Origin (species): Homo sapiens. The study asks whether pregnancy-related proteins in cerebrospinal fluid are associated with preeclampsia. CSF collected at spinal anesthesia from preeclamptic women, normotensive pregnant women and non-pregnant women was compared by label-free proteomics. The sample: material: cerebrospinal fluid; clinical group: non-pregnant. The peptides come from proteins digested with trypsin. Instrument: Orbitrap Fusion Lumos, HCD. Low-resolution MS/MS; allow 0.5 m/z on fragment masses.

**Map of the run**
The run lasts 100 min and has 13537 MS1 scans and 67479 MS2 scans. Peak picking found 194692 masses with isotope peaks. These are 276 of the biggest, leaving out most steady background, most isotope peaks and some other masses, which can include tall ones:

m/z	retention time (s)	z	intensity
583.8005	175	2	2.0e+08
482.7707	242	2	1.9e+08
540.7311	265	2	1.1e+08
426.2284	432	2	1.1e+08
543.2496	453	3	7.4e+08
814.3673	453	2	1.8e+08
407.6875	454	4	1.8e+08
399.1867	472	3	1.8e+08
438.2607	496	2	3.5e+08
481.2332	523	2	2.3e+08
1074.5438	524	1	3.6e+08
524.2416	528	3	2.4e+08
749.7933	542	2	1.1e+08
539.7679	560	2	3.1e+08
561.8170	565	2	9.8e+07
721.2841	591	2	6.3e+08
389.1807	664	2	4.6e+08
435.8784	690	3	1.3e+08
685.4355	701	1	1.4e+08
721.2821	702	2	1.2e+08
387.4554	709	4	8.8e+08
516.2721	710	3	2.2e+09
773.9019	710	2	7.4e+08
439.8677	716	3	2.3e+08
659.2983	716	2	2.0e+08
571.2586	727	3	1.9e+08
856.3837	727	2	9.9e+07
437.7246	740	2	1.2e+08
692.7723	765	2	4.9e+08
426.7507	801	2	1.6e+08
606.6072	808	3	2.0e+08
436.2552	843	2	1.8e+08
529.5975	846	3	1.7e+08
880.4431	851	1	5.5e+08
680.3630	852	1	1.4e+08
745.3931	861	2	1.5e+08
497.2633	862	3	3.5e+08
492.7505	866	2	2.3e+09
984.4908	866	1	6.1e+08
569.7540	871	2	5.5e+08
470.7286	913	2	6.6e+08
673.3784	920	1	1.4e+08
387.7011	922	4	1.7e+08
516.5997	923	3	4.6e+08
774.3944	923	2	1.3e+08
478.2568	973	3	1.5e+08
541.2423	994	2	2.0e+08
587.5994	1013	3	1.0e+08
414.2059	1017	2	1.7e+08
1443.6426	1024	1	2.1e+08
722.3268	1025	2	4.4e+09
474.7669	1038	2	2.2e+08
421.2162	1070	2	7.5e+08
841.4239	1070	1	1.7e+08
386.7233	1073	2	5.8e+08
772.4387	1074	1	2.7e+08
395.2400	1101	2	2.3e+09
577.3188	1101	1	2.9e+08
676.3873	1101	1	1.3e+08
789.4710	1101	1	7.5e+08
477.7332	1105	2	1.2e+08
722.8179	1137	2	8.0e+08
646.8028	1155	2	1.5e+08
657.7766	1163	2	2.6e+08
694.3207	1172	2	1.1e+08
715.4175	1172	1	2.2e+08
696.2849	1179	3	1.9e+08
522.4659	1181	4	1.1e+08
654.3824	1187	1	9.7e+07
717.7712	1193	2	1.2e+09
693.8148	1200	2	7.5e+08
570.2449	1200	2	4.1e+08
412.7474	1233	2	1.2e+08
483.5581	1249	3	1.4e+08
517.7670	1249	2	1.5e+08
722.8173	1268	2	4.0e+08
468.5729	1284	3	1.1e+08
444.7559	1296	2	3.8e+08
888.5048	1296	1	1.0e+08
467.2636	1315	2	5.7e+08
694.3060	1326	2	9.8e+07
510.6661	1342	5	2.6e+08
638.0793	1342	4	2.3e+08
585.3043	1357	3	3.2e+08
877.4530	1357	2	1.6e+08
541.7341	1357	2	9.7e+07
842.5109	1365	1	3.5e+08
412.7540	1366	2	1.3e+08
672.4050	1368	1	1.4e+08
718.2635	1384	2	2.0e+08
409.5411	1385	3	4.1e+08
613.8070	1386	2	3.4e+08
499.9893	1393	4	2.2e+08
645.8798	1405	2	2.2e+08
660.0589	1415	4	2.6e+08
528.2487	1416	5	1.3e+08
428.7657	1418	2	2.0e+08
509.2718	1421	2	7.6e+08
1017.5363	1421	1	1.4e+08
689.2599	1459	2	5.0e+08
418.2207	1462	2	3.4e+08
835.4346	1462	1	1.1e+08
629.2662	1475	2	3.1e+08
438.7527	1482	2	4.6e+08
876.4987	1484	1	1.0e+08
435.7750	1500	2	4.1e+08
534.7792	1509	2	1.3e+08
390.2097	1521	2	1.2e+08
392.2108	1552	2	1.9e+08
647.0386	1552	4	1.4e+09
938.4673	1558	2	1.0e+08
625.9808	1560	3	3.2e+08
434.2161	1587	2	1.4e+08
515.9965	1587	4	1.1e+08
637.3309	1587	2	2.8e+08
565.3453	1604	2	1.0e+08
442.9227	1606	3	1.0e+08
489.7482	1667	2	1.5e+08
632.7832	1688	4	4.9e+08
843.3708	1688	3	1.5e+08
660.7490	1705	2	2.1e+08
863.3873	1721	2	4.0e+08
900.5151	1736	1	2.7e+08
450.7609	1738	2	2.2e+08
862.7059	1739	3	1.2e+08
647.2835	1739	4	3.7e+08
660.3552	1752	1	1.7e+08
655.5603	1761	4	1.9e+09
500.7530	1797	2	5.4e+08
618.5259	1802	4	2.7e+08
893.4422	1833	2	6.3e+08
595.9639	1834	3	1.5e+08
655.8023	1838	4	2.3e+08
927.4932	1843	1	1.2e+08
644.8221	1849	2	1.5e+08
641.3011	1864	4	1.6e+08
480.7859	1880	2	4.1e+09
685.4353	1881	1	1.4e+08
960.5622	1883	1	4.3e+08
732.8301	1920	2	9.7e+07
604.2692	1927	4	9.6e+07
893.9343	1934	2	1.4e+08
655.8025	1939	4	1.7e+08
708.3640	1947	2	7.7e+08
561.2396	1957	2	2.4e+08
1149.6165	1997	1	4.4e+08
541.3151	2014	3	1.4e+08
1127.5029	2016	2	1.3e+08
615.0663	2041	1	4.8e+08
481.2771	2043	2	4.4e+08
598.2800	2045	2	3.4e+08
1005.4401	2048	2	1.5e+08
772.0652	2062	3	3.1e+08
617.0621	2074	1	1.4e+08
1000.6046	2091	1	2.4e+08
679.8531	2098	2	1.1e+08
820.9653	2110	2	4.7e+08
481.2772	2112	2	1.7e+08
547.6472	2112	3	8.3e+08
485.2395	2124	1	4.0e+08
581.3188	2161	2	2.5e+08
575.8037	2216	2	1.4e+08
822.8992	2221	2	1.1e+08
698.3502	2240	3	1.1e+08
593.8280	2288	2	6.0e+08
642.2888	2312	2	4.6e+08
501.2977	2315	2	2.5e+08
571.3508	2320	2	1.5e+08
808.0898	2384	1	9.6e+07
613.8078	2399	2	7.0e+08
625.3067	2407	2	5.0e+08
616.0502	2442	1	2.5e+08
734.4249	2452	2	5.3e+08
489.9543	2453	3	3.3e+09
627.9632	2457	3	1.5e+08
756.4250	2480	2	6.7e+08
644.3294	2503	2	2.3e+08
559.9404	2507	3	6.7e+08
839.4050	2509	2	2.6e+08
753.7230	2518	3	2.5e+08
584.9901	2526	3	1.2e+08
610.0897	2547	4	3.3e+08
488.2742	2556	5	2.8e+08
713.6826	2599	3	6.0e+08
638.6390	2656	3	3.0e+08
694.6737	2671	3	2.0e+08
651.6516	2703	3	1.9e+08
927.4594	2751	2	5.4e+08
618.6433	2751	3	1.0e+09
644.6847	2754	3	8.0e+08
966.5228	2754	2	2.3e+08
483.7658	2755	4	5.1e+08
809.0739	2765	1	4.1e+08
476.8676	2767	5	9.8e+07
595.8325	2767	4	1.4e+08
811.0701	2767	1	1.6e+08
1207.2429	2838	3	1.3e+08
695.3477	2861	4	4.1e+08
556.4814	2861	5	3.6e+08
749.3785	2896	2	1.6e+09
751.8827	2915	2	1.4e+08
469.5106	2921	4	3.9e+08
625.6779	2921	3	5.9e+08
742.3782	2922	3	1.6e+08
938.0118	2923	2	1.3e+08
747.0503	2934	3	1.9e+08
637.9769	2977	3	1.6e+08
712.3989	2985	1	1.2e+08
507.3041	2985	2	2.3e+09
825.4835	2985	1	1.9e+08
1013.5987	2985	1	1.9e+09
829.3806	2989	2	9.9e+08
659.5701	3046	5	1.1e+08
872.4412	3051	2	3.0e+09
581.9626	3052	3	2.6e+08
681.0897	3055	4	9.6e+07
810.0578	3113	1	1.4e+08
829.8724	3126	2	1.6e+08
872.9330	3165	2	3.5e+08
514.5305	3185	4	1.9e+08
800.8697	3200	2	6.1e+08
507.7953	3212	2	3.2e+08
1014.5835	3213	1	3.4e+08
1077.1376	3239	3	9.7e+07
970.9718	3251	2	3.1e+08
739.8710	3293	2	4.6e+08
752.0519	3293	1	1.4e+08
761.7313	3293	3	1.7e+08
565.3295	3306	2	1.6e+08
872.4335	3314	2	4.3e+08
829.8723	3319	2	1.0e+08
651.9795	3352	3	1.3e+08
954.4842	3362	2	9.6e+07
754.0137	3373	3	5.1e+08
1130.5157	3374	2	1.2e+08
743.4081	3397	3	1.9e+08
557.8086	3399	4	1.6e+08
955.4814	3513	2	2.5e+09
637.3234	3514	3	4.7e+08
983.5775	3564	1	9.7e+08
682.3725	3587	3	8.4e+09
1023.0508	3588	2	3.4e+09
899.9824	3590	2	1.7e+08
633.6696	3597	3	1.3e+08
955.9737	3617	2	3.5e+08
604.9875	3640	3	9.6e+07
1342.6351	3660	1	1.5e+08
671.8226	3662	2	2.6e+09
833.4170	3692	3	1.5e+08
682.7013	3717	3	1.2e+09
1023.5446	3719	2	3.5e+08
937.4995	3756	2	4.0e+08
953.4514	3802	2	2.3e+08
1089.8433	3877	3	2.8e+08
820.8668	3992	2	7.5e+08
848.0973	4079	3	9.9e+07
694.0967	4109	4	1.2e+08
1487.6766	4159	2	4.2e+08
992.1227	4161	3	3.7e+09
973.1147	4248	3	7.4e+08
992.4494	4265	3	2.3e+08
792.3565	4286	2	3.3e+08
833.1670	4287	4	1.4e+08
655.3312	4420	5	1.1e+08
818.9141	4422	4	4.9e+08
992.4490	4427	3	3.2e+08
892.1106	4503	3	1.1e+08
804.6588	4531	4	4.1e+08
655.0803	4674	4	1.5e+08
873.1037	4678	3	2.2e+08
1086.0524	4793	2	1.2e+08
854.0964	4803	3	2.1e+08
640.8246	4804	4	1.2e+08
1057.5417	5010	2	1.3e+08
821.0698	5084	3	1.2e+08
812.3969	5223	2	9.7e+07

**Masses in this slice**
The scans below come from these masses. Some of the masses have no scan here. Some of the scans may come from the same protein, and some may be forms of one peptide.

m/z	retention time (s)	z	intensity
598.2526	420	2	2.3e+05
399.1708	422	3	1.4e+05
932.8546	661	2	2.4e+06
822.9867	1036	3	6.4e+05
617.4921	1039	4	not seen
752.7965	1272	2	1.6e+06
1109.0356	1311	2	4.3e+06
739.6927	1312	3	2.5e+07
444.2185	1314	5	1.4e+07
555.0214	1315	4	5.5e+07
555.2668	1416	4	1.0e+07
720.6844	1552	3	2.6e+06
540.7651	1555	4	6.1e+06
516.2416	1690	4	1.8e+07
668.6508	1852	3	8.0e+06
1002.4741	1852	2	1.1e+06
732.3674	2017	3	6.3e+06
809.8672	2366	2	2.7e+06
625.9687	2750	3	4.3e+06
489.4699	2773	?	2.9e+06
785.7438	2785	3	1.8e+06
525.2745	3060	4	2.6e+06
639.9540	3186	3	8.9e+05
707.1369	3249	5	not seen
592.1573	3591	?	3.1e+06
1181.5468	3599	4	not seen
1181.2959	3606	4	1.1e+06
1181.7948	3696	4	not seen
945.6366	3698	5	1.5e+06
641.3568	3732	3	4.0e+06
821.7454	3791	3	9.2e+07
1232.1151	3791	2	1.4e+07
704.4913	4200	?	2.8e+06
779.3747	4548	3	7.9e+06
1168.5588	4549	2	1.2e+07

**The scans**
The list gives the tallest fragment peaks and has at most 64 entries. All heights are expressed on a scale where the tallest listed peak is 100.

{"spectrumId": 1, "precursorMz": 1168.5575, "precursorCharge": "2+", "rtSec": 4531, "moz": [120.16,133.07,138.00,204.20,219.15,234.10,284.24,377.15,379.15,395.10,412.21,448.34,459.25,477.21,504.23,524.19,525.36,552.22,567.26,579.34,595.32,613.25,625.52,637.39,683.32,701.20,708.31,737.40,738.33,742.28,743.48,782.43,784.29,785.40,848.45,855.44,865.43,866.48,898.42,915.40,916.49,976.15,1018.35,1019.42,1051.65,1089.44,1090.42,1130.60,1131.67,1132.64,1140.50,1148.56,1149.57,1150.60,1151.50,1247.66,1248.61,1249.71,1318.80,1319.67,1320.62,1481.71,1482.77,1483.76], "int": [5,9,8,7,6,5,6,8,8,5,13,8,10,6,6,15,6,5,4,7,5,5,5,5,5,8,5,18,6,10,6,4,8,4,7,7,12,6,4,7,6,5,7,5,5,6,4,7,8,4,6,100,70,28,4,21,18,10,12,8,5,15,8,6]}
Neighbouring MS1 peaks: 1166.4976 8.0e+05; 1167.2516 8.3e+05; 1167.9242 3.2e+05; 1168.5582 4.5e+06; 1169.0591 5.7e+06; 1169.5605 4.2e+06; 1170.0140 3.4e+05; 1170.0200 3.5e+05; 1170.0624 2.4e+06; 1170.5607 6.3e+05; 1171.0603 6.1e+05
Match: AFC(cam)SFQ(deam)IYAVPWQGTMTLSK
Assignment confidence: high
Source protein: Cystatin-C (CST3, P01034)
Identified fragments: y2 (234.10); y4 (448.34); y5 (579.34); y7 (737.40); y8 (865.43); y9 (1051.65); y10 (1148.56); y11 (1247.66); y12 (1318.80); y13 (1481.71); b2 (219.15); b3 (379.15); b5 (613.25); b6 (742.28); b7 (855.44); b8 (1018.35); b9 (1089.44); y8-NH3 (848.45); y10-H2O (1130.60); b5-H2O (595.32); immonium F (120.16); y7 isotope (738.33); y8 isotope (866.48); b8 isotope (1019.42); b9 isotope (1090.42); y10 isotope (1149.57); y11 isotope (1248.61); y12 isotope (1319.67); y13 isotope (1482.77)

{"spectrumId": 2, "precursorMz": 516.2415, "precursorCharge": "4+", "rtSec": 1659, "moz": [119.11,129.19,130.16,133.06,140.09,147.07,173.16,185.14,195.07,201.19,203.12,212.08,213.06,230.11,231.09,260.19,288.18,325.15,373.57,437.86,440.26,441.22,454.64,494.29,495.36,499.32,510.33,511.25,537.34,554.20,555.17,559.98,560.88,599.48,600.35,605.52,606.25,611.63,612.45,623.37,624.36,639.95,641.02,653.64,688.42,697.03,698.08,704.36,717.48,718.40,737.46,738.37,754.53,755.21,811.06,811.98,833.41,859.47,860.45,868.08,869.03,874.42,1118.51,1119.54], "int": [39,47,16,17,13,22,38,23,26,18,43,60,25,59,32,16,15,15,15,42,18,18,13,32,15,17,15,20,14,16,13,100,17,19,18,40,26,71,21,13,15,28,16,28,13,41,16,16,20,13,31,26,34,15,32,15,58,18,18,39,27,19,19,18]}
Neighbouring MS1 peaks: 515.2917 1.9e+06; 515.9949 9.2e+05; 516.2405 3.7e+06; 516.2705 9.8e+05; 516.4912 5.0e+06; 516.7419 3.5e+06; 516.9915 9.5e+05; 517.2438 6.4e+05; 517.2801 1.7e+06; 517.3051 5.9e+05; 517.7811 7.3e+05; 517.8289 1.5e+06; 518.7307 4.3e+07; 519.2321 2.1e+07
Match: TQPNLDN(deam)C(cam)PFHDQPHLK
Assignment confidence: low
Runners-up: TQPN(deam)LDNC(cam)PFHDQPHLK, low; TQPNLDNC(cam)PFHDQPHLK at M+1, very low
Source protein: Cystatin-C (CST3, P01034)
Identified fragments, assuming the first: y1 (147.07); y2 (260.19); y4 (494.29); y6 (737.46); y7 (874.42); y7^2+ (437.86); y8^2+ (511.25); y9 (1118.51); y9^2+ (559.98); y10^2+ (639.95); y11^2+ (697.03); y12^2+ (755.21); y15^3+ (611.63); b2 (230.11); b4 (441.22); b5 (554.20); b14^2+ (833.41); y1-H2O (129.19); b2-H2O (212.08); b5-NH3 (537.34)

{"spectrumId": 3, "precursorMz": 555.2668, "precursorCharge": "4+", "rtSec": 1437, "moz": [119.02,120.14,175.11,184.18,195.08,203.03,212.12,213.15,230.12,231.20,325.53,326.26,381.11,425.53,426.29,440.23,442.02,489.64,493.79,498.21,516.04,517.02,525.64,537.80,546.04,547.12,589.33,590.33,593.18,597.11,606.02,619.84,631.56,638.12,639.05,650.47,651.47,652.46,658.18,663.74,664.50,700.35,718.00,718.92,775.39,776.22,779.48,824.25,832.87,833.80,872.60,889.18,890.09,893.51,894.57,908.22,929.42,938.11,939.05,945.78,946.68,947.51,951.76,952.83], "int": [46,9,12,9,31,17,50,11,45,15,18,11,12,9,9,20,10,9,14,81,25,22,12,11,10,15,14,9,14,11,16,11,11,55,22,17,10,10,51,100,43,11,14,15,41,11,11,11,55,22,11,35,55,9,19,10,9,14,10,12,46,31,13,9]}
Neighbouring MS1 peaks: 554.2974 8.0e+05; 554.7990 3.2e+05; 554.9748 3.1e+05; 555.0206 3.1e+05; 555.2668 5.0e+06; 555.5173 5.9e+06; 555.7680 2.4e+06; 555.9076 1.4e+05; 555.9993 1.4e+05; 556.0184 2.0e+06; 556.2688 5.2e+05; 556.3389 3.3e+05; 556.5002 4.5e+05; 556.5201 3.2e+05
Match: TQPNLDNC(cam)PFHDQ(deam)PHLKR
Assignment confidence: low
Runners-up: TQPNLDN(deam)C(cam)PFHDQPHLKR, low
Source protein: Cystatin-C (CST3, P01034)
Identified fragments, assuming the first: y1 (175.11); y5 (650.47); y6 (779.48); y7 (894.57); y10^2+ (638.12); y12^2+ (775.39); y13^2+ (832.87); y14^2+ (889.18); y15^2+ (946.68); y15^3+ (631.56); y16^3+ (663.74); b2 (230.12); b2-H2O (212.12)

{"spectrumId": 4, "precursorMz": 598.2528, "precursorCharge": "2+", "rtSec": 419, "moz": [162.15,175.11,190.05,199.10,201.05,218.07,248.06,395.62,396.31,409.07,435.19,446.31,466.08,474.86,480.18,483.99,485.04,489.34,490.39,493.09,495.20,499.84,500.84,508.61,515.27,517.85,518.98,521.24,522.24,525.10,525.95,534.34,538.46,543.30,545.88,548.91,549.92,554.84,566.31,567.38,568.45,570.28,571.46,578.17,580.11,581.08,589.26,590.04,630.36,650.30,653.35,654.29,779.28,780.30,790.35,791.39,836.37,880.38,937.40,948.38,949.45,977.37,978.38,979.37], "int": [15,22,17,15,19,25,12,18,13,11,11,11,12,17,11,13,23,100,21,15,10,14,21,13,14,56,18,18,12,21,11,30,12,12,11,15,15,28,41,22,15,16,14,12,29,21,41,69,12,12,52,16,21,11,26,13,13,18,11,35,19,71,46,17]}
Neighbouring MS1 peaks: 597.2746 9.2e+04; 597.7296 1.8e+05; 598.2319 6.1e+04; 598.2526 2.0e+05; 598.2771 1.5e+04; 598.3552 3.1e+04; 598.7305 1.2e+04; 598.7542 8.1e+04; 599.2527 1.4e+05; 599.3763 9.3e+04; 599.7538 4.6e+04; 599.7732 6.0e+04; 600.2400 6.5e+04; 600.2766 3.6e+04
Match: SC(cam)GTHSPYMR
Assignment confidence: high
Source protein: Autotaxin (ENPP2, Q13822)
Identified fragments: y1 (175.11); y4 (566.31); y5 (653.35); y6 (790.35); y7^2+ (446.31); y8 (948.38); y8^2+ (474.86); y9^2+ (554.84); b2 (248.06); b5 (543.30); b6 (630.36); b5-H2O (525.10); precursor-H2O^2+ (589.26); precursor-NH3^2+ (590.04); y5 isotope (654.29); y6 isotope (791.39); y8 isotope (949.45)

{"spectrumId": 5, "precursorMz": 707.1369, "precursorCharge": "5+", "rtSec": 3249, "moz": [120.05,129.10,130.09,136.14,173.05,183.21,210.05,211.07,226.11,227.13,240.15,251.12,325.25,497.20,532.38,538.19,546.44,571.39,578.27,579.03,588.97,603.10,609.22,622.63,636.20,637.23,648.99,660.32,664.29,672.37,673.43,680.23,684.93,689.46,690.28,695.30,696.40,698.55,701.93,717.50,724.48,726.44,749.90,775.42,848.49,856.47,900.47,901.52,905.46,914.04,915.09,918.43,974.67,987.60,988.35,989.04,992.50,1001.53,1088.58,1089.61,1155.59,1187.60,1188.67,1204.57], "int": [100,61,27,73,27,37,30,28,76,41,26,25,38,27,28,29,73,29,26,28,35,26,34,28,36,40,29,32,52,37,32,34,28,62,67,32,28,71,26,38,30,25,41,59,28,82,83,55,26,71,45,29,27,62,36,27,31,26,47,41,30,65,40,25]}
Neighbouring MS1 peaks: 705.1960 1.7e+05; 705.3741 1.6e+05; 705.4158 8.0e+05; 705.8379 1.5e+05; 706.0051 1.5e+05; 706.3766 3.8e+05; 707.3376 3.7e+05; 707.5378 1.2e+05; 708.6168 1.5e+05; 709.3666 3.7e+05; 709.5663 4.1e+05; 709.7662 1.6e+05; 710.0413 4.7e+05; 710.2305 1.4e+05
Match: YASERN(deam)GVNVISGPIFDYDYDGLHDTEDKIK
Assignment confidence: medium
Runners-up: YASERNGVN(deam)VISGPIFDYDYDGLHDTEDKIK, very low
Source protein: Autotaxin (ENPP2, Q13822)
Identified fragments, assuming the first: y7 (848.49); y10 (1155.59); y10^2+ (578.27); y12^2+ (717.50); y14^2+ (856.47); y15^2+ (914.04); y16^2+ (987.60); b9^2+ (497.20); b10^2+ (546.44); b11 (1204.57); b11^2+ (603.10); y1-H2O (129.10); b9 or b18^2+ (992.50); immonium F (120.05); immonium Y (136.14)

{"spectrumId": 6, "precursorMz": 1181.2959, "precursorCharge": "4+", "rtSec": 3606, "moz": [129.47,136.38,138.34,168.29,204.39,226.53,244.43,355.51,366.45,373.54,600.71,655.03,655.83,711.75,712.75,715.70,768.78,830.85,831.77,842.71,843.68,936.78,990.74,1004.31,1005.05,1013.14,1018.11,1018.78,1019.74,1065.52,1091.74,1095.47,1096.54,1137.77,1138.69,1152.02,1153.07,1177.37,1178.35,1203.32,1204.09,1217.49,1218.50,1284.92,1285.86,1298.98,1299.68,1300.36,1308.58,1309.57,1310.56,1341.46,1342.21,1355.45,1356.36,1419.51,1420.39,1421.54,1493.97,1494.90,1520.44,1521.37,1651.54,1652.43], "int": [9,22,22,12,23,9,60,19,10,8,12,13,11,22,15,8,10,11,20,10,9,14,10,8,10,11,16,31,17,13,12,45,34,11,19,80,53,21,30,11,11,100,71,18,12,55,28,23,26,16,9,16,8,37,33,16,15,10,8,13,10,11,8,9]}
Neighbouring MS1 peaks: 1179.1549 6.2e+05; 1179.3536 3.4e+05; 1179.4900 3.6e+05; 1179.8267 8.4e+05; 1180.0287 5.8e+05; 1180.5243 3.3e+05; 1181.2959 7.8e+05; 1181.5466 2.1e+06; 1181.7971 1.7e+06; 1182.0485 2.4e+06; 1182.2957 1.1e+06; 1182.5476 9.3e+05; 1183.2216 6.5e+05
Match: TNTFRPTMPEEVTRPNYPGIMYLQSDFDLGC(cam)TC(cam)DDKVEPK
Assignment confidence: high
Source protein: Autotaxin (ENPP2, Q13822)
Identified fragments: y2 (244.43); y9 (1091.74); y11 (1308.58); y11^2+ (655.03); y14^2+ (842.71); b14^2+ (830.85); b16^2+ (936.78); b17^2+ (1018.11); b20^2+ (1152.02); b21^2+ (1217.49); b22^2+ (1298.98); b23^2+ (1355.45); b24^2+ (1419.51); b26^2+ (1520.44); b38^3+ (1493.97); b19^2+ or b28-H2O^3+ (1095.47); b28^2+ or y28-H2O^2+ (1651.54); y11 isotope (1309.57)

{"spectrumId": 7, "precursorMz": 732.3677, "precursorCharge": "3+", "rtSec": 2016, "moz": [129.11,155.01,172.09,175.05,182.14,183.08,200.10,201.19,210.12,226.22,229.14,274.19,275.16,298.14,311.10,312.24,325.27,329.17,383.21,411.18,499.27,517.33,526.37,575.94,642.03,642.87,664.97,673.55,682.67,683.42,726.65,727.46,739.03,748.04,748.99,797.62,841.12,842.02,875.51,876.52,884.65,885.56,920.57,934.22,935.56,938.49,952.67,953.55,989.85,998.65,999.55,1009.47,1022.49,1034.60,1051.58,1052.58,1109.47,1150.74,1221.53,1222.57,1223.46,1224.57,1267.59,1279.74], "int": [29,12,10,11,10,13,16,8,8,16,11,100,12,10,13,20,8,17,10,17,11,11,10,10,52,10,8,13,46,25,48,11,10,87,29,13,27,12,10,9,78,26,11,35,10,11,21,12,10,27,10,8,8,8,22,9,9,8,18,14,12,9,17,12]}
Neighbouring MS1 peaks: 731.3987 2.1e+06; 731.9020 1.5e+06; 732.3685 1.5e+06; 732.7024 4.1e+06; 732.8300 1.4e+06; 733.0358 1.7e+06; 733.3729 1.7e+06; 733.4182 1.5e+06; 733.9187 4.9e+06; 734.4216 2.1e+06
Match: KAEVSDTGQYVC(cam)RAIN(deam)VAGR
Assignment confidence: low
Runners-up: KAEVSDTGQ(deam)YVC(cam)RAINVAGR, very low
Source protein: Hemicentin-1 (HMCN1, Q96RW7), if the peptide is right
Identified fragments, assuming the first: y1 (175.05); y5 (517.33); y11 (1279.74); y15^2+ (841.12); y16^2+ (884.65); y17^2+ (934.22); y18^2+ (998.65); b2 (200.10); b3 (329.17); b13^2+ (748.04); y7-H2O (683.42); b2-H2O (182.14); b2-NH3 (183.08); b3-H2O (311.10); b3-NH3 (312.24); b4-NH3 (411.18); b13-H2O^2+ (739.03); a2 (172.09); y5-H2O or b13^3+ (499.27); precursor-H2O^3+ (726.65)

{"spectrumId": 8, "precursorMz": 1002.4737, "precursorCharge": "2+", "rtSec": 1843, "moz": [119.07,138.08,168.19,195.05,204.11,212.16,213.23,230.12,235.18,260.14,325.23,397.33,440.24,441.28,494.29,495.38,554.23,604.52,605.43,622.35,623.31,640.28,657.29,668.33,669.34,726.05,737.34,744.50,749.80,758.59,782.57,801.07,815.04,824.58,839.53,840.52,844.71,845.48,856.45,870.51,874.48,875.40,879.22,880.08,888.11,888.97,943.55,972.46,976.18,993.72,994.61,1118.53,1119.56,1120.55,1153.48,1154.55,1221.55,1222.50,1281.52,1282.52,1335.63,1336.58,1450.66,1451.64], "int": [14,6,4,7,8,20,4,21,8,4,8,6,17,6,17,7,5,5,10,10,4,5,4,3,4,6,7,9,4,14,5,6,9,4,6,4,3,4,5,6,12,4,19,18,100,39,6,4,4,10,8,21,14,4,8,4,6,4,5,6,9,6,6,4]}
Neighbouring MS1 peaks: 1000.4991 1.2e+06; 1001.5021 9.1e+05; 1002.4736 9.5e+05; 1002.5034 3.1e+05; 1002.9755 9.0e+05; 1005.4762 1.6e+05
Match: TQPNLDNCPFHDQPHLK
Assignment confidence: high
Source protein: Cystatin-C (CST3, P01034)
Identified fragments: y2 (260.14); y3 (397.33); y4 (494.29); y5 (622.35); y6 (737.34); y7 (874.48); y9 (1118.53); y10 (1221.55); y11 (1335.63); y11^2+ (668.33); y12 (1450.66); y12^2+ (726.05); y13^2+ (782.57); y14^2+ (839.53); y15^2+ (888.11); b2 (230.12); b5 (554.23); b6 (669.34); y5-NH3 (605.43); y7-H2O (856.45); b2-H2O (212.16); precursor-H2O^2+ (993.72); y4 isotope (495.38); y5 isotope (623.31); y7 isotope (875.40); y9 isotope (1119.56); y10 isotope (1222.50); y11 isotope (1336.58); y12 isotope (1451.64)

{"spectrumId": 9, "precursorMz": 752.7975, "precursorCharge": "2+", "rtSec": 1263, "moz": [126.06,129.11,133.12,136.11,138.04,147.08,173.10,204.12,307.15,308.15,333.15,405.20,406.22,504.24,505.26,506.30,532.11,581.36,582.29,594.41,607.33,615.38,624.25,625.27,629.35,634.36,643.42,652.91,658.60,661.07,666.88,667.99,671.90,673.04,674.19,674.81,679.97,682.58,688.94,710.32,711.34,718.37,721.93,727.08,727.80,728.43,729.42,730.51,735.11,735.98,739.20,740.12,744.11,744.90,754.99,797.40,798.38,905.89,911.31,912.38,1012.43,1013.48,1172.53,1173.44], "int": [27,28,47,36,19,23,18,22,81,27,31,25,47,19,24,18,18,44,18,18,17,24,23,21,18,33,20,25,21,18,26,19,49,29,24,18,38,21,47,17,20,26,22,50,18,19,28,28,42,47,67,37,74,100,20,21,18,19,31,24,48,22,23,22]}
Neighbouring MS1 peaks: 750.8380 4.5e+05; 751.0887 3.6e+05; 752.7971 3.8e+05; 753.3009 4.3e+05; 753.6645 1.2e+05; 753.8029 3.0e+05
Match: GDC(cam)C(cam)TNYQ(deam)VVC(cam)K
Assignment confidence: fairly high
Source protein: Autotaxin (ENPP2, Q13822)
Identified fragments: y1 (147.08); y2 (307.15); y3 (406.22); y4 (505.26); y5 (634.36); y6 (797.40); y7 (911.31); y8 (1012.43); y9 (1172.53); y10^2+ (666.88); b2 (173.10); b3 (333.15); y1-H2O (129.11); precursor-H2O^2+ (744.11); immonium Y (136.11); y8 isotope (1013.48)

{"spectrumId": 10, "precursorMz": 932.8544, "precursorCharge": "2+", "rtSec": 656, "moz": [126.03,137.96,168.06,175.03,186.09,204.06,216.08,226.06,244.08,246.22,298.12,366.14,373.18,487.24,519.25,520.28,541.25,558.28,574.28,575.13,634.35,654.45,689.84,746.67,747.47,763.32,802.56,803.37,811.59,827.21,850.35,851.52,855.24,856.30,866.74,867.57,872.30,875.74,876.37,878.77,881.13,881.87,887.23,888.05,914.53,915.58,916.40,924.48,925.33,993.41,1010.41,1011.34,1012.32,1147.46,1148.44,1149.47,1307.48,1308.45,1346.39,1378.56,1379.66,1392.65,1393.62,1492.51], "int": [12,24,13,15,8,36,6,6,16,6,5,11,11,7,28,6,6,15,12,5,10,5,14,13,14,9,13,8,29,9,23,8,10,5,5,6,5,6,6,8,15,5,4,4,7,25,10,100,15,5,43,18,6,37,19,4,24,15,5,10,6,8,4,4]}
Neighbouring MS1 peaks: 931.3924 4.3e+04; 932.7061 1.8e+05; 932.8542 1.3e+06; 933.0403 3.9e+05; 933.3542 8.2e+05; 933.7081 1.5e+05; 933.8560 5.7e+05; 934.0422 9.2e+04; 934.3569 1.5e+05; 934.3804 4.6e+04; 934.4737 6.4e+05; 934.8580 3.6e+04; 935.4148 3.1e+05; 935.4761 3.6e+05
Match: NEENAC(cam)HC(cam)SEDC(cam)LAR
Assignment confidence: high
Source protein: Autotaxin (ENPP2, Q13822)
Identified fragments: y1 (175.03); y2 (246.22); y4 (519.25); y5 (634.35); y6 (763.32); y7 (850.35); y8 (1010.41); y9 (1147.46); y9^2+ (574.28); y10 (1307.48); y10^2+ (654.45); y11 (1378.56); y11^2+ (689.84); y12 (1492.51); y12^2+ (746.67); y13^2+ (811.59); y14^2+ (875.74); b2 (244.08); b3 (373.18); b4 (487.24); b5 (558.28); b7 (855.24); b11 (1346.39); y8-NH3 (993.41); b2-H2O (226.06); b5-NH3 (541.25); a2 (216.08); y4 isotope (520.28); y7 isotope (851.52); b7 isotope (856.30); y8 isotope (1011.34); y9 isotope (1148.44); y10 isotope (1308.45); y11 isotope (1379.66)

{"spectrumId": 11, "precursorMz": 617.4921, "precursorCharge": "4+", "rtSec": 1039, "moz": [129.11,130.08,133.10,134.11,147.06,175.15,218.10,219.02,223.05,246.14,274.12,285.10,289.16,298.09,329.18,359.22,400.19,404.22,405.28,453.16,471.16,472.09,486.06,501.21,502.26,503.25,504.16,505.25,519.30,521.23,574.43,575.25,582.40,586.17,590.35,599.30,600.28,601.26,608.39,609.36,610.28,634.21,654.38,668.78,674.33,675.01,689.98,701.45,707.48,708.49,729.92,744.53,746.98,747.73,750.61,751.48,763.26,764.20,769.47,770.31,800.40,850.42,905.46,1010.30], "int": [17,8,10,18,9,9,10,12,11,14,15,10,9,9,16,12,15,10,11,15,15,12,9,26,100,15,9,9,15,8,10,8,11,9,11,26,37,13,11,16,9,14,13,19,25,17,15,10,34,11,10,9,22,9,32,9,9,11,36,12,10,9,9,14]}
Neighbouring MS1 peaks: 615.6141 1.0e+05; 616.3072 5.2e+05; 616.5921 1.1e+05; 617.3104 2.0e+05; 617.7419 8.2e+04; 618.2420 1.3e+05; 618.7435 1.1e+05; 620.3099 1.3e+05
Relative to scan 10, this peptide measures about 602.25 Da heavier. The peaks in common include scan 10's y5, y6, y7, y8, y9^2+, y10^2+, y11^2+ and y12^2+.
Match: C(cam)GEVR(cit)NEENAC(cam)HC(cam)SEDC(cam)LAR
Assignment confidence: medium
Runners-up: C(cam)GEVRNEEN(deam)AC(cam)HC(cam)SEDC(cam)LAR, very low; C(cam)GEVRN(deam)EENAC(cam)HC(cam)SEDC(cam)LAR, very low
Source protein: Autotaxin (ENPP2, Q13822)
Identified fragments, assuming the first: y1 (175.15); y2 (246.14); y3 (359.22); y4 (519.30); y5 (634.21); y6 (763.26); y7 (850.42); y8 (1010.30); y9^2+ (574.43); y10^2+ (654.38); y11^2+ (689.98); y12^2+ (746.98); y18^3+ (750.61); b2 (218.10); y4-H2O (501.21); y4-NH3 (502.26); b5-NH3 (586.17); a1 (133.10); y4-NH3 isotope (503.25)

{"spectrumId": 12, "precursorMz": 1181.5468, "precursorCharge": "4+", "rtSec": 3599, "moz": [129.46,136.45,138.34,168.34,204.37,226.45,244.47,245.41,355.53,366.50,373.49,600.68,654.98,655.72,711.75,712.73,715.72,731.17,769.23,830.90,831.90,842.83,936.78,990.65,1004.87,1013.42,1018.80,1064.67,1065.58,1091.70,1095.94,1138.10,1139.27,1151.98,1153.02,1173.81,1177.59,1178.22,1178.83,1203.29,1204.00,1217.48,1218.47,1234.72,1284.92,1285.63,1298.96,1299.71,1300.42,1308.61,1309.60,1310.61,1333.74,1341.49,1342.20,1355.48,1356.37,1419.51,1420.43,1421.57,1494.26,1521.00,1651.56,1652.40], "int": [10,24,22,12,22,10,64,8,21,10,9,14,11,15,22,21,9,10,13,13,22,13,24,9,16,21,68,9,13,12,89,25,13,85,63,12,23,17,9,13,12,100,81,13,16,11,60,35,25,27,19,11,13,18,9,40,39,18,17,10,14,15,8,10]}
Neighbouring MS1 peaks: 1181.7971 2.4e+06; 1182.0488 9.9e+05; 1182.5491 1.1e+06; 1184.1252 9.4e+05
Compared with scan 6, this peptide measures about 1.00 Da heavier. Shared peaks include that scan's b21^2+, b23^2+, b24^2+, b38^3+, y2, y9, y11 and y11^2+.
Match: TN(deam)TFRPTMPEEVTRPNYPGIMYLQSDFDLGC(cam)TC(cam)DDKVEPK
Assignment confidence: medium
Runners-up: TNTFRPTMPEEVTRPN(deam)YPGIMYLQSDFDLGC(cam)TC(cam)DDKVEPK, very low
Source protein: Autotaxin (ENPP2, Q13822)
Identified fragments, assuming the first: y2 (244.47); y8 (990.65); y9 (1091.70); y11 (1308.61); y11^2+ (654.98); b17^2+ (1018.80); b20^2+ (1151.98); b21^2+ (1217.48); b23^2+ (1355.48); b24^2+ (1419.51); b26^2+ (1521.00); b38^3+ (1494.26); b22^2+ or b33^3+ (1298.96); y11 isotope (1309.60)

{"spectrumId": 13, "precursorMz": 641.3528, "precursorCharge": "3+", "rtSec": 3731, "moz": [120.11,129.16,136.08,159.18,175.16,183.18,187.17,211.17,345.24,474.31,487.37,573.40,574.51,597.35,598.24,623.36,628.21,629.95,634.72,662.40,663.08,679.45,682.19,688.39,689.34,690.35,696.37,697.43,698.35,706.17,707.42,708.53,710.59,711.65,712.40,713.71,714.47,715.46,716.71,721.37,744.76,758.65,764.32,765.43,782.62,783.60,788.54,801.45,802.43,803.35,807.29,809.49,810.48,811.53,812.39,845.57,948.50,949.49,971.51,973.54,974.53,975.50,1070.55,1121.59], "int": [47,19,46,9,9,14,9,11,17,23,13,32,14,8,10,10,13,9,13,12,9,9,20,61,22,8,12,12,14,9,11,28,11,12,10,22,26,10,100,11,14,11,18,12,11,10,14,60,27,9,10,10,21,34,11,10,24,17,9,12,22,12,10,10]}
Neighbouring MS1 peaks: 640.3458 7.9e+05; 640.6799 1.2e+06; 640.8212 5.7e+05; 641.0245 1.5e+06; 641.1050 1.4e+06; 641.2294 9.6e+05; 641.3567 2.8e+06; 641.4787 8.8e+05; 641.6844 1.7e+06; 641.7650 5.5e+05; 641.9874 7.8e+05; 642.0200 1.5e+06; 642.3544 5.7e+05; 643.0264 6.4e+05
Match: KQ(deam)IVAGVNYFLDVELGR
Assignment confidence: low
Runners-up: KQIVAGVN(deam)YFLDVELGR, very low; KQIVAGVNYFLDVELGR at M+1, very low
Source protein: Cystatin-C (CST3, P01034)
Identified fragments, assuming the first: y1 (175.16); y3 (345.24); y4 (474.31); y5 (573.40); y6 (688.39); y7 (801.45); y8 (948.50); y11^2+ (663.08); b7 (697.43); b8 (811.53); b9 (974.53); b10 (1121.59); b7-H2O (679.45); immonium F (120.11); immonium Y (136.08); y5 isotope (574.51); y6 isotope (689.34); y7 isotope (802.43); b8 isotope (812.39); y8 isotope (949.49); b9 isotope (975.50)

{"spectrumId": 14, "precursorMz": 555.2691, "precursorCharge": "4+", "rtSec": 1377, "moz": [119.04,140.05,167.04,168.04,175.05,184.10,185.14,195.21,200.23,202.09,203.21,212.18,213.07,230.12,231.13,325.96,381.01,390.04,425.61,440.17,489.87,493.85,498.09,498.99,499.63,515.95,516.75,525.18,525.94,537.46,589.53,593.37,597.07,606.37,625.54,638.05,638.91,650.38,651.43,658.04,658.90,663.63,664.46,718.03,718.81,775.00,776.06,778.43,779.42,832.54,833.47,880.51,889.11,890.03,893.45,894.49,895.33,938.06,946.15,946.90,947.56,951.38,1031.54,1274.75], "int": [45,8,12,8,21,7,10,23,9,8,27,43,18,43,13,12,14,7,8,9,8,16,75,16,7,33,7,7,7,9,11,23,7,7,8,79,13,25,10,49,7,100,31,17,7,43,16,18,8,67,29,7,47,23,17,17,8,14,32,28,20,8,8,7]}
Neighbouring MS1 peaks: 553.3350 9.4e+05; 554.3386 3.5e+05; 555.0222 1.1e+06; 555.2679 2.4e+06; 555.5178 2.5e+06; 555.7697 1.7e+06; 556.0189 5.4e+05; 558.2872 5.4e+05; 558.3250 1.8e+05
Match: TQPNLDNC(cam)PFHDQPHLKR at M+1
Assignment confidence: medium
Runners-up: TQPN(deam)LDNC(cam)PFHDQPHLKR, very low
Source protein: Cystatin-C (CST3, P01034)
Identified fragments, assuming the first: y1 (175.05); y5 (650.38); y5^2+ (325.96); y6 (778.43); y6^2+ (390.04); y7 (893.45); y8^2+ (515.95); y9^2+ (589.53); y10 (1274.75); y10^2+ (638.05); y10^3+ (425.61); y11^2+ (718.03); y12^2+ (775.00); y13^2+ (832.54); y14^2+ (889.11); y15^2+ (946.15); y16^3+ (663.63); b2 (230.12); a2 (202.09); y5 isotope (651.43); y6 isotope (779.42)

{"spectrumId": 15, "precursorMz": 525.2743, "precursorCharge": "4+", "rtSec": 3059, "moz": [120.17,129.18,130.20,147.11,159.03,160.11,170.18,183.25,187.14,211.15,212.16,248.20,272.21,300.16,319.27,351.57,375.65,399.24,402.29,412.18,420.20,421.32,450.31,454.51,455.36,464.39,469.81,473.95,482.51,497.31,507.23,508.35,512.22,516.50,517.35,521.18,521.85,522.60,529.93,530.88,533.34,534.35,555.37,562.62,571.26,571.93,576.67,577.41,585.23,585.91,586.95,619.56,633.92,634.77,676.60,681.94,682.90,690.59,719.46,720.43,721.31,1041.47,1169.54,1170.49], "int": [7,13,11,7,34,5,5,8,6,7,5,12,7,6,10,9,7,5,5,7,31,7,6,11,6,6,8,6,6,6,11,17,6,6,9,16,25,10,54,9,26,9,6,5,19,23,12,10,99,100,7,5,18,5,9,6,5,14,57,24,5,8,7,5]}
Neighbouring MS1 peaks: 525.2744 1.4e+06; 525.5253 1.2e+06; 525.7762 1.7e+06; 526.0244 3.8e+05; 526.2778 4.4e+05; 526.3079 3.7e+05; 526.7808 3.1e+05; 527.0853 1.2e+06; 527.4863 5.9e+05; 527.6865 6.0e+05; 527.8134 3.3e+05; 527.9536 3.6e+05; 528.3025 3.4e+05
Match: FNHRWWGGQPLWITATK
Assignment confidence: high
Source protein: Autotaxin (ENPP2, Q13822)
Identified fragments: y1 (147.11); y2 (248.20); y3 (319.27); y4 (420.20); y5 (533.34); y6 (719.46); b3 (399.24); b4 (555.37); b6^2+ (464.39); b8 (1041.47); b9 (1169.54); b9^2+ (585.23); b10^2+ (633.92); b11^2+ (690.59); y1-H2O (129.18); y4-H2O (402.29); immonium W (159.03); y4 isotope (421.32); y5 isotope (534.35); y6 isotope (720.43); b9 isotope (1170.49)

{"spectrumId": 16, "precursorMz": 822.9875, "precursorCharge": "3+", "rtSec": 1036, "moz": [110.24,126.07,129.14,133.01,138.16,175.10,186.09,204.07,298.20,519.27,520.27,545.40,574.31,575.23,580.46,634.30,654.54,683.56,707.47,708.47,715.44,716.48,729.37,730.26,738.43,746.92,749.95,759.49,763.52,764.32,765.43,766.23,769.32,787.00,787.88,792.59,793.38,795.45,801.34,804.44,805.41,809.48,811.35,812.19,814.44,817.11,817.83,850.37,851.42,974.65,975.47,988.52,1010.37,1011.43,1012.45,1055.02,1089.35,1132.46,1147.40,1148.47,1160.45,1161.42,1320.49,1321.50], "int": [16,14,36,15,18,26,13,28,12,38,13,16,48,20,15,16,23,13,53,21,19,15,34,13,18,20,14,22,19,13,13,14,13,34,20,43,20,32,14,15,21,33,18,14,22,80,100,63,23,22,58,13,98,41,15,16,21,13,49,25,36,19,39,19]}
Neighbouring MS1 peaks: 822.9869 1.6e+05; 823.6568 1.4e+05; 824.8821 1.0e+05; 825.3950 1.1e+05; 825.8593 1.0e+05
Against scan 10, this peptide measures about 602.25 Da heavier. Shared peaks include scan 10's y4, y5, y7, y8, y9, y10^2+, y12^2+ and y13^2+. Shifted by that mass: that scan's b4 to 1089.35 (b9 here), b5 to 1160.45 (b10 here).
Match: C(cam)GEVRN(deam)EENAC(cam)HC(cam)SEDC(cam)LAR
Assignment confidence: fairly high
Runners-up: C(cam)GEVRNEEN(deam)AC(cam)HC(cam)SEDC(cam)LAR, very low
Source protein: Autotaxin (ENPP2, Q13822)
Identified fragments, assuming the first: y1 (175.10); y4 (519.27); y5 (634.30); y7 (850.37); y8 (1010.37); y9 (1147.40); y10^2+ (654.54); y12^2+ (746.92); y13^2+ (811.35); b9 (1089.35); b9^2+ (545.40); b10 (1160.45); b11 (1320.49); b12^2+ (729.37); b13^2+ (809.48); b17^2+ (1055.02); a1 (133.01); y9^2+ or a5 (574.31); precursor-H2O^3+ (817.11); y4 isotope (520.27); y7 isotope (851.42); y9 isotope (1148.47); b10 isotope (1161.42); b11 isotope (1321.50)

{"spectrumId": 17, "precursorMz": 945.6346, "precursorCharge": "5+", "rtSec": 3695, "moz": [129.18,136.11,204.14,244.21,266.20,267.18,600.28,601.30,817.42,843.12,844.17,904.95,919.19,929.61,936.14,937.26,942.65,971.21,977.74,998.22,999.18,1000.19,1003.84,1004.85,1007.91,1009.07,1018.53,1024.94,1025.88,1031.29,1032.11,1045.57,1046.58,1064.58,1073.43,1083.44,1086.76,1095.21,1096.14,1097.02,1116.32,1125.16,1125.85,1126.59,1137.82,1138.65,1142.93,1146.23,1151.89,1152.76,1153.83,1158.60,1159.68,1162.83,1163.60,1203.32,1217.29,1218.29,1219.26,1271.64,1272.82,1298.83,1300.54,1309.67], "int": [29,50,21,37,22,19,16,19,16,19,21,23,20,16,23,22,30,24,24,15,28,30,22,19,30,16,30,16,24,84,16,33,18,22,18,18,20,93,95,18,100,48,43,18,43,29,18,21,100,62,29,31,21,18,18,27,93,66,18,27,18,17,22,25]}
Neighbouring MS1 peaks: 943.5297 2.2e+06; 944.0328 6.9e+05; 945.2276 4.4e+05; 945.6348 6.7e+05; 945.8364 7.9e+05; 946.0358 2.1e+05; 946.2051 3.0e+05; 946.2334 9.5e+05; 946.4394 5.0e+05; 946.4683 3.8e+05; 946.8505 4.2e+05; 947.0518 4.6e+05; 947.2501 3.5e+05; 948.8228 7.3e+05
Match: TNTFRPTMPEEVTRPNYPGIMYLQ(deam)SDFDLGC(cam)TC(cam)DDKVEPK at M+1
Assignment confidence: very low
Runners-up: TNTFRPTMPEEVTRPN(deam)YPGIMYLQSDFDLGC(cam)TC(cam)DDKVEPK at M+1, very low; TN(deam)TFRPTMPEEVTRPNYPGIMYLQ(deam)SDFDLGC(cam)TC(cam)DDKVEPK, very low; TNTFRPTMPEEVTRPN(deam)YPGIMYLQ(deam)SDFDLGC(cam)TC(cam)DDKVEPK, very low
Source protein: Autotaxin (ENPP2, Q13822)
Identified fragments, assuming the first: y2 (244.21); y5 (600.28); y17^2+ (1007.91); y18^2+ (1064.58); y19^2+ (1146.23); b19^2+ (1095.21); b20^2+ (1151.89); b21^2+ (1217.29); y1-H2O (129.18); y9-H2O (1073.43); b30^3+ or b10-NH3 (1158.60); b22^2+ or b33^3+ (1298.83); immonium Y (136.11)

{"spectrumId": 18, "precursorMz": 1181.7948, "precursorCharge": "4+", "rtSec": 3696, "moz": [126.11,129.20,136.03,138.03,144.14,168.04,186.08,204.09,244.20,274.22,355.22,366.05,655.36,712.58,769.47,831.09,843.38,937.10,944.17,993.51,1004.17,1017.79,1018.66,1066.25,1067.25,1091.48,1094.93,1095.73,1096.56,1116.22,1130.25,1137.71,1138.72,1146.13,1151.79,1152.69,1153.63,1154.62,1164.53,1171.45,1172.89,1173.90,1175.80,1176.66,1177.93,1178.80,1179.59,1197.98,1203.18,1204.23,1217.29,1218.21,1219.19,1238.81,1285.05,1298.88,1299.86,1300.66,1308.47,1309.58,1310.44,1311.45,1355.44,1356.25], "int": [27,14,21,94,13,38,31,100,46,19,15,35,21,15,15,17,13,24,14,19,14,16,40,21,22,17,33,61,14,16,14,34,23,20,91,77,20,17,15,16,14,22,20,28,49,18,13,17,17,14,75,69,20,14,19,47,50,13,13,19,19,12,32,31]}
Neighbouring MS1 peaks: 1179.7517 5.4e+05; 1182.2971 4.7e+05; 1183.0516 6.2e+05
Match: TN(deam)TFRPTMPEEVTRPNYPGIMYLQSDFDLGC(cam)TC(cam)DDKVEPK at M+1
Assignment confidence: fairly high
Source protein: Autotaxin (ENPP2, Q13822)
Identified fragments: y2 (244.20); y9 (1091.48); y11 (1308.47); b10 (1176.66); b16^2+ (937.10); b17^2+ (1018.66); b18^2+ (1067.25); b19^2+ (1095.73); b20^2+ (1151.79); b21^2+ (1217.29); b23^2+ (1355.44); y1-H2O (129.20); y3-H2O (355.22); b33^3+ or b22^2+ (1298.88); immonium Y (136.03)

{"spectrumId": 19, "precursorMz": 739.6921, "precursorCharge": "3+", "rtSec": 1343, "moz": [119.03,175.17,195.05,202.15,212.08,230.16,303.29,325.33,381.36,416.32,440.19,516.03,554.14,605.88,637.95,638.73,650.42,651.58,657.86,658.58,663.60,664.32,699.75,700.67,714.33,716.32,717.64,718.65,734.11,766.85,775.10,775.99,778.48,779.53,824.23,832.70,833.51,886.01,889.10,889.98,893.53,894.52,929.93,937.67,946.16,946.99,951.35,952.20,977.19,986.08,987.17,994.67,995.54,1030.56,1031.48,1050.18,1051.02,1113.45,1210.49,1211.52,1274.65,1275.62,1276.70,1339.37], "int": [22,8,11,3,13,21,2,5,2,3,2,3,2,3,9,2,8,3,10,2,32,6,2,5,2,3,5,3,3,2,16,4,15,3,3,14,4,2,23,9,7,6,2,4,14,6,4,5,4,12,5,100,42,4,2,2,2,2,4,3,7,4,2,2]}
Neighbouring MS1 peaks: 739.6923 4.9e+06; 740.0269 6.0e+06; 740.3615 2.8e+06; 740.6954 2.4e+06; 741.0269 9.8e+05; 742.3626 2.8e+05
Relative to scan 8, the neutral mass is about 213.12 Da heavier. Shared peaks include that scan's b2. Moved by the same mass, divided by the ion's charge: scan 8's y11^2+ to 775.10 (y12^2+ here), y13^2+ to 889.10 (y14^2+ here), y14^2+ to 946.16 (y15^2+ here), y15^2+ to 994.67 (y16^2+ here).
Match: TQPNLDNC(cam)PFHDQPHLKR
Assignment confidence: high
Source protein: Cystatin-C (CST3, P01034)
Identified fragments: y1 (175.17); y2 (303.29); y3 (416.32); y5 (650.42); y6 (778.48); y7 (893.53); y8 (1030.56); y8^2+ (516.03); y10 (1274.65); y10^2+ (637.95); y12^2+ (775.10); y14^2+ (889.10); y15^2+ (946.16); y16^2+ (994.67); y16^3+ (663.60); b2 (230.16); b2-H2O (212.08); a2 (202.15); y13^2+ or b14^2+ (832.70); y5 isotope (651.58); y6 isotope (779.53); y8 isotope (1031.48); y10 isotope (1275.62)

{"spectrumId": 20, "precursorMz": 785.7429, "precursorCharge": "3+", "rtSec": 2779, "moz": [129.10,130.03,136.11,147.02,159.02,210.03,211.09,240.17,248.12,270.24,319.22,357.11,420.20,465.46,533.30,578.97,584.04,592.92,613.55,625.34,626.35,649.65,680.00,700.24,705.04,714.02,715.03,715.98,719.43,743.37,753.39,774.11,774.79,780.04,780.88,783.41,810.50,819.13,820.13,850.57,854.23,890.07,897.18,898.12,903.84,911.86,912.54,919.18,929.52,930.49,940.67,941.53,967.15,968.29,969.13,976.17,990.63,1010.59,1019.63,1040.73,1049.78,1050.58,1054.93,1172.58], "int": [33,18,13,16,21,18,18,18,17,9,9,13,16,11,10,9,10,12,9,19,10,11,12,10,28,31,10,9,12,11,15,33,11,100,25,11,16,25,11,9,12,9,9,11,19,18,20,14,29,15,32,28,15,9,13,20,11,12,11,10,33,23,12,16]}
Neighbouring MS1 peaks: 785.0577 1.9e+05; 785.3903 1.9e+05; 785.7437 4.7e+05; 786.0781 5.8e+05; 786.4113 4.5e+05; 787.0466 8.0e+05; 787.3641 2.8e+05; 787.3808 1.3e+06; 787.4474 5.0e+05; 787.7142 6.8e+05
Compared with scan 15, the neutral mass is about 257.14 Da heavier. Recurring here: that scan's y1, y2, y3, y4, y5 and y6. Moved by the same mass, divided by the ion's charge: that scan's b6^2+ to 592.92 (b8^2+ here), b9^2+ to 714.02 (b11^2+ here), b11^2+ to 819.13 (b13^2+ here).
Match: EKFNHRWWGGQPLWITATK
Assignment confidence: high
Source protein: Autotaxin (ENPP2, Q13822)
Identified fragments: y1 (147.02); y2 (248.12); y3 (319.22); y4 (420.20); y5 (533.30); y6 (719.43); y8 (929.52); y8^2+ (465.46); y14^2+ (850.57); y15^2+ (919.18); y16^2+ (976.17); y17^2+ (1049.78); y17^3+ (700.24); b8^2+ (592.92); b10^2+ (649.65); b11^2+ (714.02); b13^2+ (819.13); b14^2+ (911.86); b17^2+ (1054.93); y1-H2O (129.10); b2-H2O (240.17); b11-H2O^2+ (705.04); precursor-H2O^3+ (780.04); immonium W (159.02); y8 isotope (930.49)

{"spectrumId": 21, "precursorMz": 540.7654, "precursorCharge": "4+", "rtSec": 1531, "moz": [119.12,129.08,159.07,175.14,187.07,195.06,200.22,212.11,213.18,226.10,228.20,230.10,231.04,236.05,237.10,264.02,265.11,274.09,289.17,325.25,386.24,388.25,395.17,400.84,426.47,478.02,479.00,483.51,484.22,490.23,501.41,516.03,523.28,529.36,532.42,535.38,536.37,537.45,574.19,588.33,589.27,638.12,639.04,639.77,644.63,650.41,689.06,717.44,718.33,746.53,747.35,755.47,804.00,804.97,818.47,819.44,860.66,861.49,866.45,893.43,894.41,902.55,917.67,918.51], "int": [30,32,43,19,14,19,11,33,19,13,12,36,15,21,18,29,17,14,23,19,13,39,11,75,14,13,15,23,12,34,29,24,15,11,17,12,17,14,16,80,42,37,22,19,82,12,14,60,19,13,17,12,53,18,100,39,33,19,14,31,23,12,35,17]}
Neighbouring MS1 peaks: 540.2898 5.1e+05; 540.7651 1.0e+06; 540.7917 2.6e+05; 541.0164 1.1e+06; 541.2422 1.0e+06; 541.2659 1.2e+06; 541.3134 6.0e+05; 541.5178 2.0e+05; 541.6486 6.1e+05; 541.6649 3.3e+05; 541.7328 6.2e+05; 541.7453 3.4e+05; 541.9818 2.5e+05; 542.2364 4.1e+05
Relative to scan 19, this peptide measures about 57.02 Da lighter. The peaks in common include that scan's b2, y1, y5, y7, y8^2+ and y10^2+. Shifted by that mass, divided by the ion's charge: scan 19's y12^2+ to 746.53, y14^2+ to 860.66, y15^2+ to 917.67, y16^3+ to 644.63.
Match: TQPNLDNCPFHDQPHLKR
Assignment confidence: high
Source protein: Cystatin-C (CST3, P01034)
Identified fragments: y1 (175.14); y5 (650.41); y7 (893.43); y8^2+ (516.03); y10^2+ (638.12); y12^2+ (746.53); y13^2+ (804.00); y14^2+ (860.66); y14^3+ (574.19); y15^2+ (917.67); y16^3+ (644.63); b2 (230.10); y4-H2O (535.38); y7 isotope (894.41)

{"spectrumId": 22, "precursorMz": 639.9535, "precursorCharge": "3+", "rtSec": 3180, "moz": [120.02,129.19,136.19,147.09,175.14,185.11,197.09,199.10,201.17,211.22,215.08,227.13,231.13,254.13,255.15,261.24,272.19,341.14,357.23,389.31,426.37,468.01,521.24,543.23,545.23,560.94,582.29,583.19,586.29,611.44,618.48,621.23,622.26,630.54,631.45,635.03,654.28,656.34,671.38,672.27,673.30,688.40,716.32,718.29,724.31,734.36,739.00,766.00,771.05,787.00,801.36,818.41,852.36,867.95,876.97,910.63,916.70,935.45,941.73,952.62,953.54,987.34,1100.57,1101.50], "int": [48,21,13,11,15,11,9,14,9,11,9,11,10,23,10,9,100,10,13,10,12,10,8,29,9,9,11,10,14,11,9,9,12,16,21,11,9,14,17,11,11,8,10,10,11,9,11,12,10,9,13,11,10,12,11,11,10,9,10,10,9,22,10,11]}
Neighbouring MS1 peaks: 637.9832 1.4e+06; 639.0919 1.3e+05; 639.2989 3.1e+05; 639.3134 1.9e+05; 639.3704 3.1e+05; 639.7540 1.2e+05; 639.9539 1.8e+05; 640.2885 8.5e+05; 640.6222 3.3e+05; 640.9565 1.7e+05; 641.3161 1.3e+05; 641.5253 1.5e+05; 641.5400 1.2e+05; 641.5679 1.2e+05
Match: N(deam)SEPQDEGELFQGVDPR
Assignment confidence: medium
Runners-up: NSEPQ(deam)DEGELFQGVDPR, very low
Source protein: Neurosecretory protein VGF (VGF, O15240)
Identified fragments, assuming the first: y1 (175.14); y2 (272.19); y5 (543.23); y6 (671.38); y7 (818.41); b9 (987.34); b12^2+ (688.40); y2-H2O (254.13); b2-H2O (185.11); b6-H2O or y6-NH3 (654.28); b7 or y7-NH3 (801.36); y10-NH3 or b10 (1100.57); immonium F (120.02)

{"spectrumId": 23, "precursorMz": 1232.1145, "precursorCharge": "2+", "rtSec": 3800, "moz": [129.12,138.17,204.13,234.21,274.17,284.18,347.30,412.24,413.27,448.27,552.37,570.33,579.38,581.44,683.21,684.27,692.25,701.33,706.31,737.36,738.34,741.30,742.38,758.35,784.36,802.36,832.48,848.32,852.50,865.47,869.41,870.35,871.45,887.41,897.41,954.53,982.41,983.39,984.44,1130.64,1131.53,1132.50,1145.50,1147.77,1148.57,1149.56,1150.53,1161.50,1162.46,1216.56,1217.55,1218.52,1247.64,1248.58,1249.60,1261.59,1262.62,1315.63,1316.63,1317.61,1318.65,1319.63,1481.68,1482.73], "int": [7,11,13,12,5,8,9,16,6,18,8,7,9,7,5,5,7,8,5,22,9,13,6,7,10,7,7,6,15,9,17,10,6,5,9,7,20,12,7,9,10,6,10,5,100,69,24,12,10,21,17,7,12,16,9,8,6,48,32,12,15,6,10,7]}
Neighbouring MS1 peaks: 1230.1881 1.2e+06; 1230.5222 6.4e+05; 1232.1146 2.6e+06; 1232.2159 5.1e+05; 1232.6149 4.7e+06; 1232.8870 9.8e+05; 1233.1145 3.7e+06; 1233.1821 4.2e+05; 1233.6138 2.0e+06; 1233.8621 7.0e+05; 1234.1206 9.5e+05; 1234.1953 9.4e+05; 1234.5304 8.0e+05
Against scan 1, the neutral mass is about 127.11 Da heavier. The peaks in common include scan 1's y4, y5, y7, y8, y10, y11, y12 and y13. Moved by the same mass: that scan's b6 to 869.41 (b7 here), b7 to 982.41 (b8 here), b8 to 1145.50 (b9 here), b9 to 1216.56 (b10 here).
Match: KAFC(cam)SFQIYAVPWQGTMTLSK
Assignment confidence: high
Source protein: Cystatin-C (CST3, P01034)
Identified fragments: y2 (234.21); y4 (448.27); y5 (579.38); y7 (737.36); y8 (865.47); y10 (1148.57); y11 (1247.64); y12 (1318.65); y13 (1481.68); b6 (741.30); b7 (869.41); b8 (982.41); b9 (1145.50); b10 (1216.56); b11 (1315.63); y1-H2O (129.12); y8-NH3 (848.32); y10-H2O (1130.64); y10-NH3 (1131.53); b7-NH3 (852.50); a8 (954.53); y3 or b3 (347.30); y7 isotope (738.34); b6 isotope (742.38); b7 isotope (870.35); b8 isotope (983.39); y10 isotope (1149.56); b10 isotope (1217.55); b11 isotope (1316.63); y12 isotope (1319.63); y13 isotope (1482.73)

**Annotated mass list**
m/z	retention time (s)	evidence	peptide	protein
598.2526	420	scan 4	SC(cam)GTHSPYMR	ENPP2
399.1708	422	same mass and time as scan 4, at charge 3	SC(cam)GTHSPYMR	ENPP2
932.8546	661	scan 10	NEENAC(cam)HC(cam)SEDC(cam)LAR	ENPP2
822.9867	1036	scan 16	C(cam)GEVRN(deam)EENAC(cam)HC(cam)SEDC(cam)LAR (site uncertain)	ENPP2
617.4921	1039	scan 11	C(cam)GEVR(cit)NEENAC(cam)HC(cam)SEDC(cam)LAR (site uncertain)	ENPP2
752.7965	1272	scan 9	GDC(cam)C(cam)TNYQ(deam)VVC(cam)K	ENPP2
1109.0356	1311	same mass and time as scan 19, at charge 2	TQPNLDNC(cam)PFHDQPHLKR	CST3
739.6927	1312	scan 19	TQPNLDNC(cam)PFHDQPHLKR	CST3
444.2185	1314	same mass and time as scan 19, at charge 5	TQPNLDNC(cam)PFHDQPHLKR	CST3
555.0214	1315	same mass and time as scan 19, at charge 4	TQPNLDNC(cam)PFHDQPHLKR	CST3
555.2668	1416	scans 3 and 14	TQPNLDNC(cam)PFHDQPHLKR at M+1 (modification uncertain)	CST3
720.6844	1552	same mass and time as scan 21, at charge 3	TQPNLDNCPFHDQPHLKR	CST3
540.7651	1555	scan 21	TQPNLDNCPFHDQPHLKR	CST3
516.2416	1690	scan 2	TQPNLDN(deam)C(cam)PFHDQPHLK (modification uncertain)	CST3
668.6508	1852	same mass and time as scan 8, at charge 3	TQPNLDNCPFHDQPHLK	CST3
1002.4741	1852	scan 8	TQPNLDNCPFHDQPHLK	CST3
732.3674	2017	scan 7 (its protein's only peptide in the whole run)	KAEVSDTGQYVC(cam)RAIN(deam)VAGR (uncertain)	HMCN1, if the peptide is right (rests on one peptide)
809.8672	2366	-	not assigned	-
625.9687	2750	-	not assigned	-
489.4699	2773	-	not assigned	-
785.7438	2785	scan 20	EKFNHRWWGGQPLWITATK	ENPP2
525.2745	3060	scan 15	FNHRWWGGQPLWITATK	ENPP2
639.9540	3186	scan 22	N(deam)SEPQDEGELFQGVDPR (site uncertain)	VGF
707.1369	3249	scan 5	YASERN(deam)GVNVISGPIFDYDYDGLHDTEDKIK (site uncertain)	ENPP2
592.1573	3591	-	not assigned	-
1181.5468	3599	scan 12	TN(deam)TFRPTMPEEVTRPNYPGIMYLQSDFDLGC(cam)TC(cam)DDKVEPK (site uncertain)	ENPP2
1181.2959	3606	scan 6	TNTFRPTMPEEVTRPNYPGIMYLQSDFDLGC(cam)TC(cam)DDKVEPK	ENPP2
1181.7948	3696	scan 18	TN(deam)TFRPTMPEEVTRPNYPGIMYLQSDFDLGC(cam)TC(cam)DDKVEPK at M+1	ENPP2
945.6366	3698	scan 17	TNTFRPTMPEEVTRPNYPGIMYLQ(deam)SDFDLGC(cam)TC(cam)DDKVEPK at M+1 (modification uncertain)	ENPP2
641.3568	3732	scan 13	KQ(deam)IVAGVNYFLDVELGR (modification uncertain)	CST3
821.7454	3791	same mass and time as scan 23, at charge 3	KAFC(cam)SFQIYAVPWQGTMTLSK	CST3
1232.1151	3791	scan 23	KAFC(cam)SFQIYAVPWQGTMTLSK	CST3
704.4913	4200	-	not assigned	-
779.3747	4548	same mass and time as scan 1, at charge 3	AFC(cam)SFQ(deam)IYAVPWQGTMTLSK	CST3
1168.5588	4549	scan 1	AFC(cam)SFQ(deam)IYAVPWQGTMTLSK	CST3

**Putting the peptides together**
- Scans 1, 2, 3, 8, 13, 14, 19, 21 and 23: 5 peptides of Cystatin-C (CST3, P01034). These scans cover residues 80-96 and 102-140 of its 146 residues.
- Scans 4, 5, 6, 9, 10, 11, 12, 15, 16, 17, 18 and 20: 8 peptides of Autotaxin (ENPP2, Q13822). These scans cover residues 108-139, 194-203, 248-266, 537-576 and 724-754 of its 863 residues.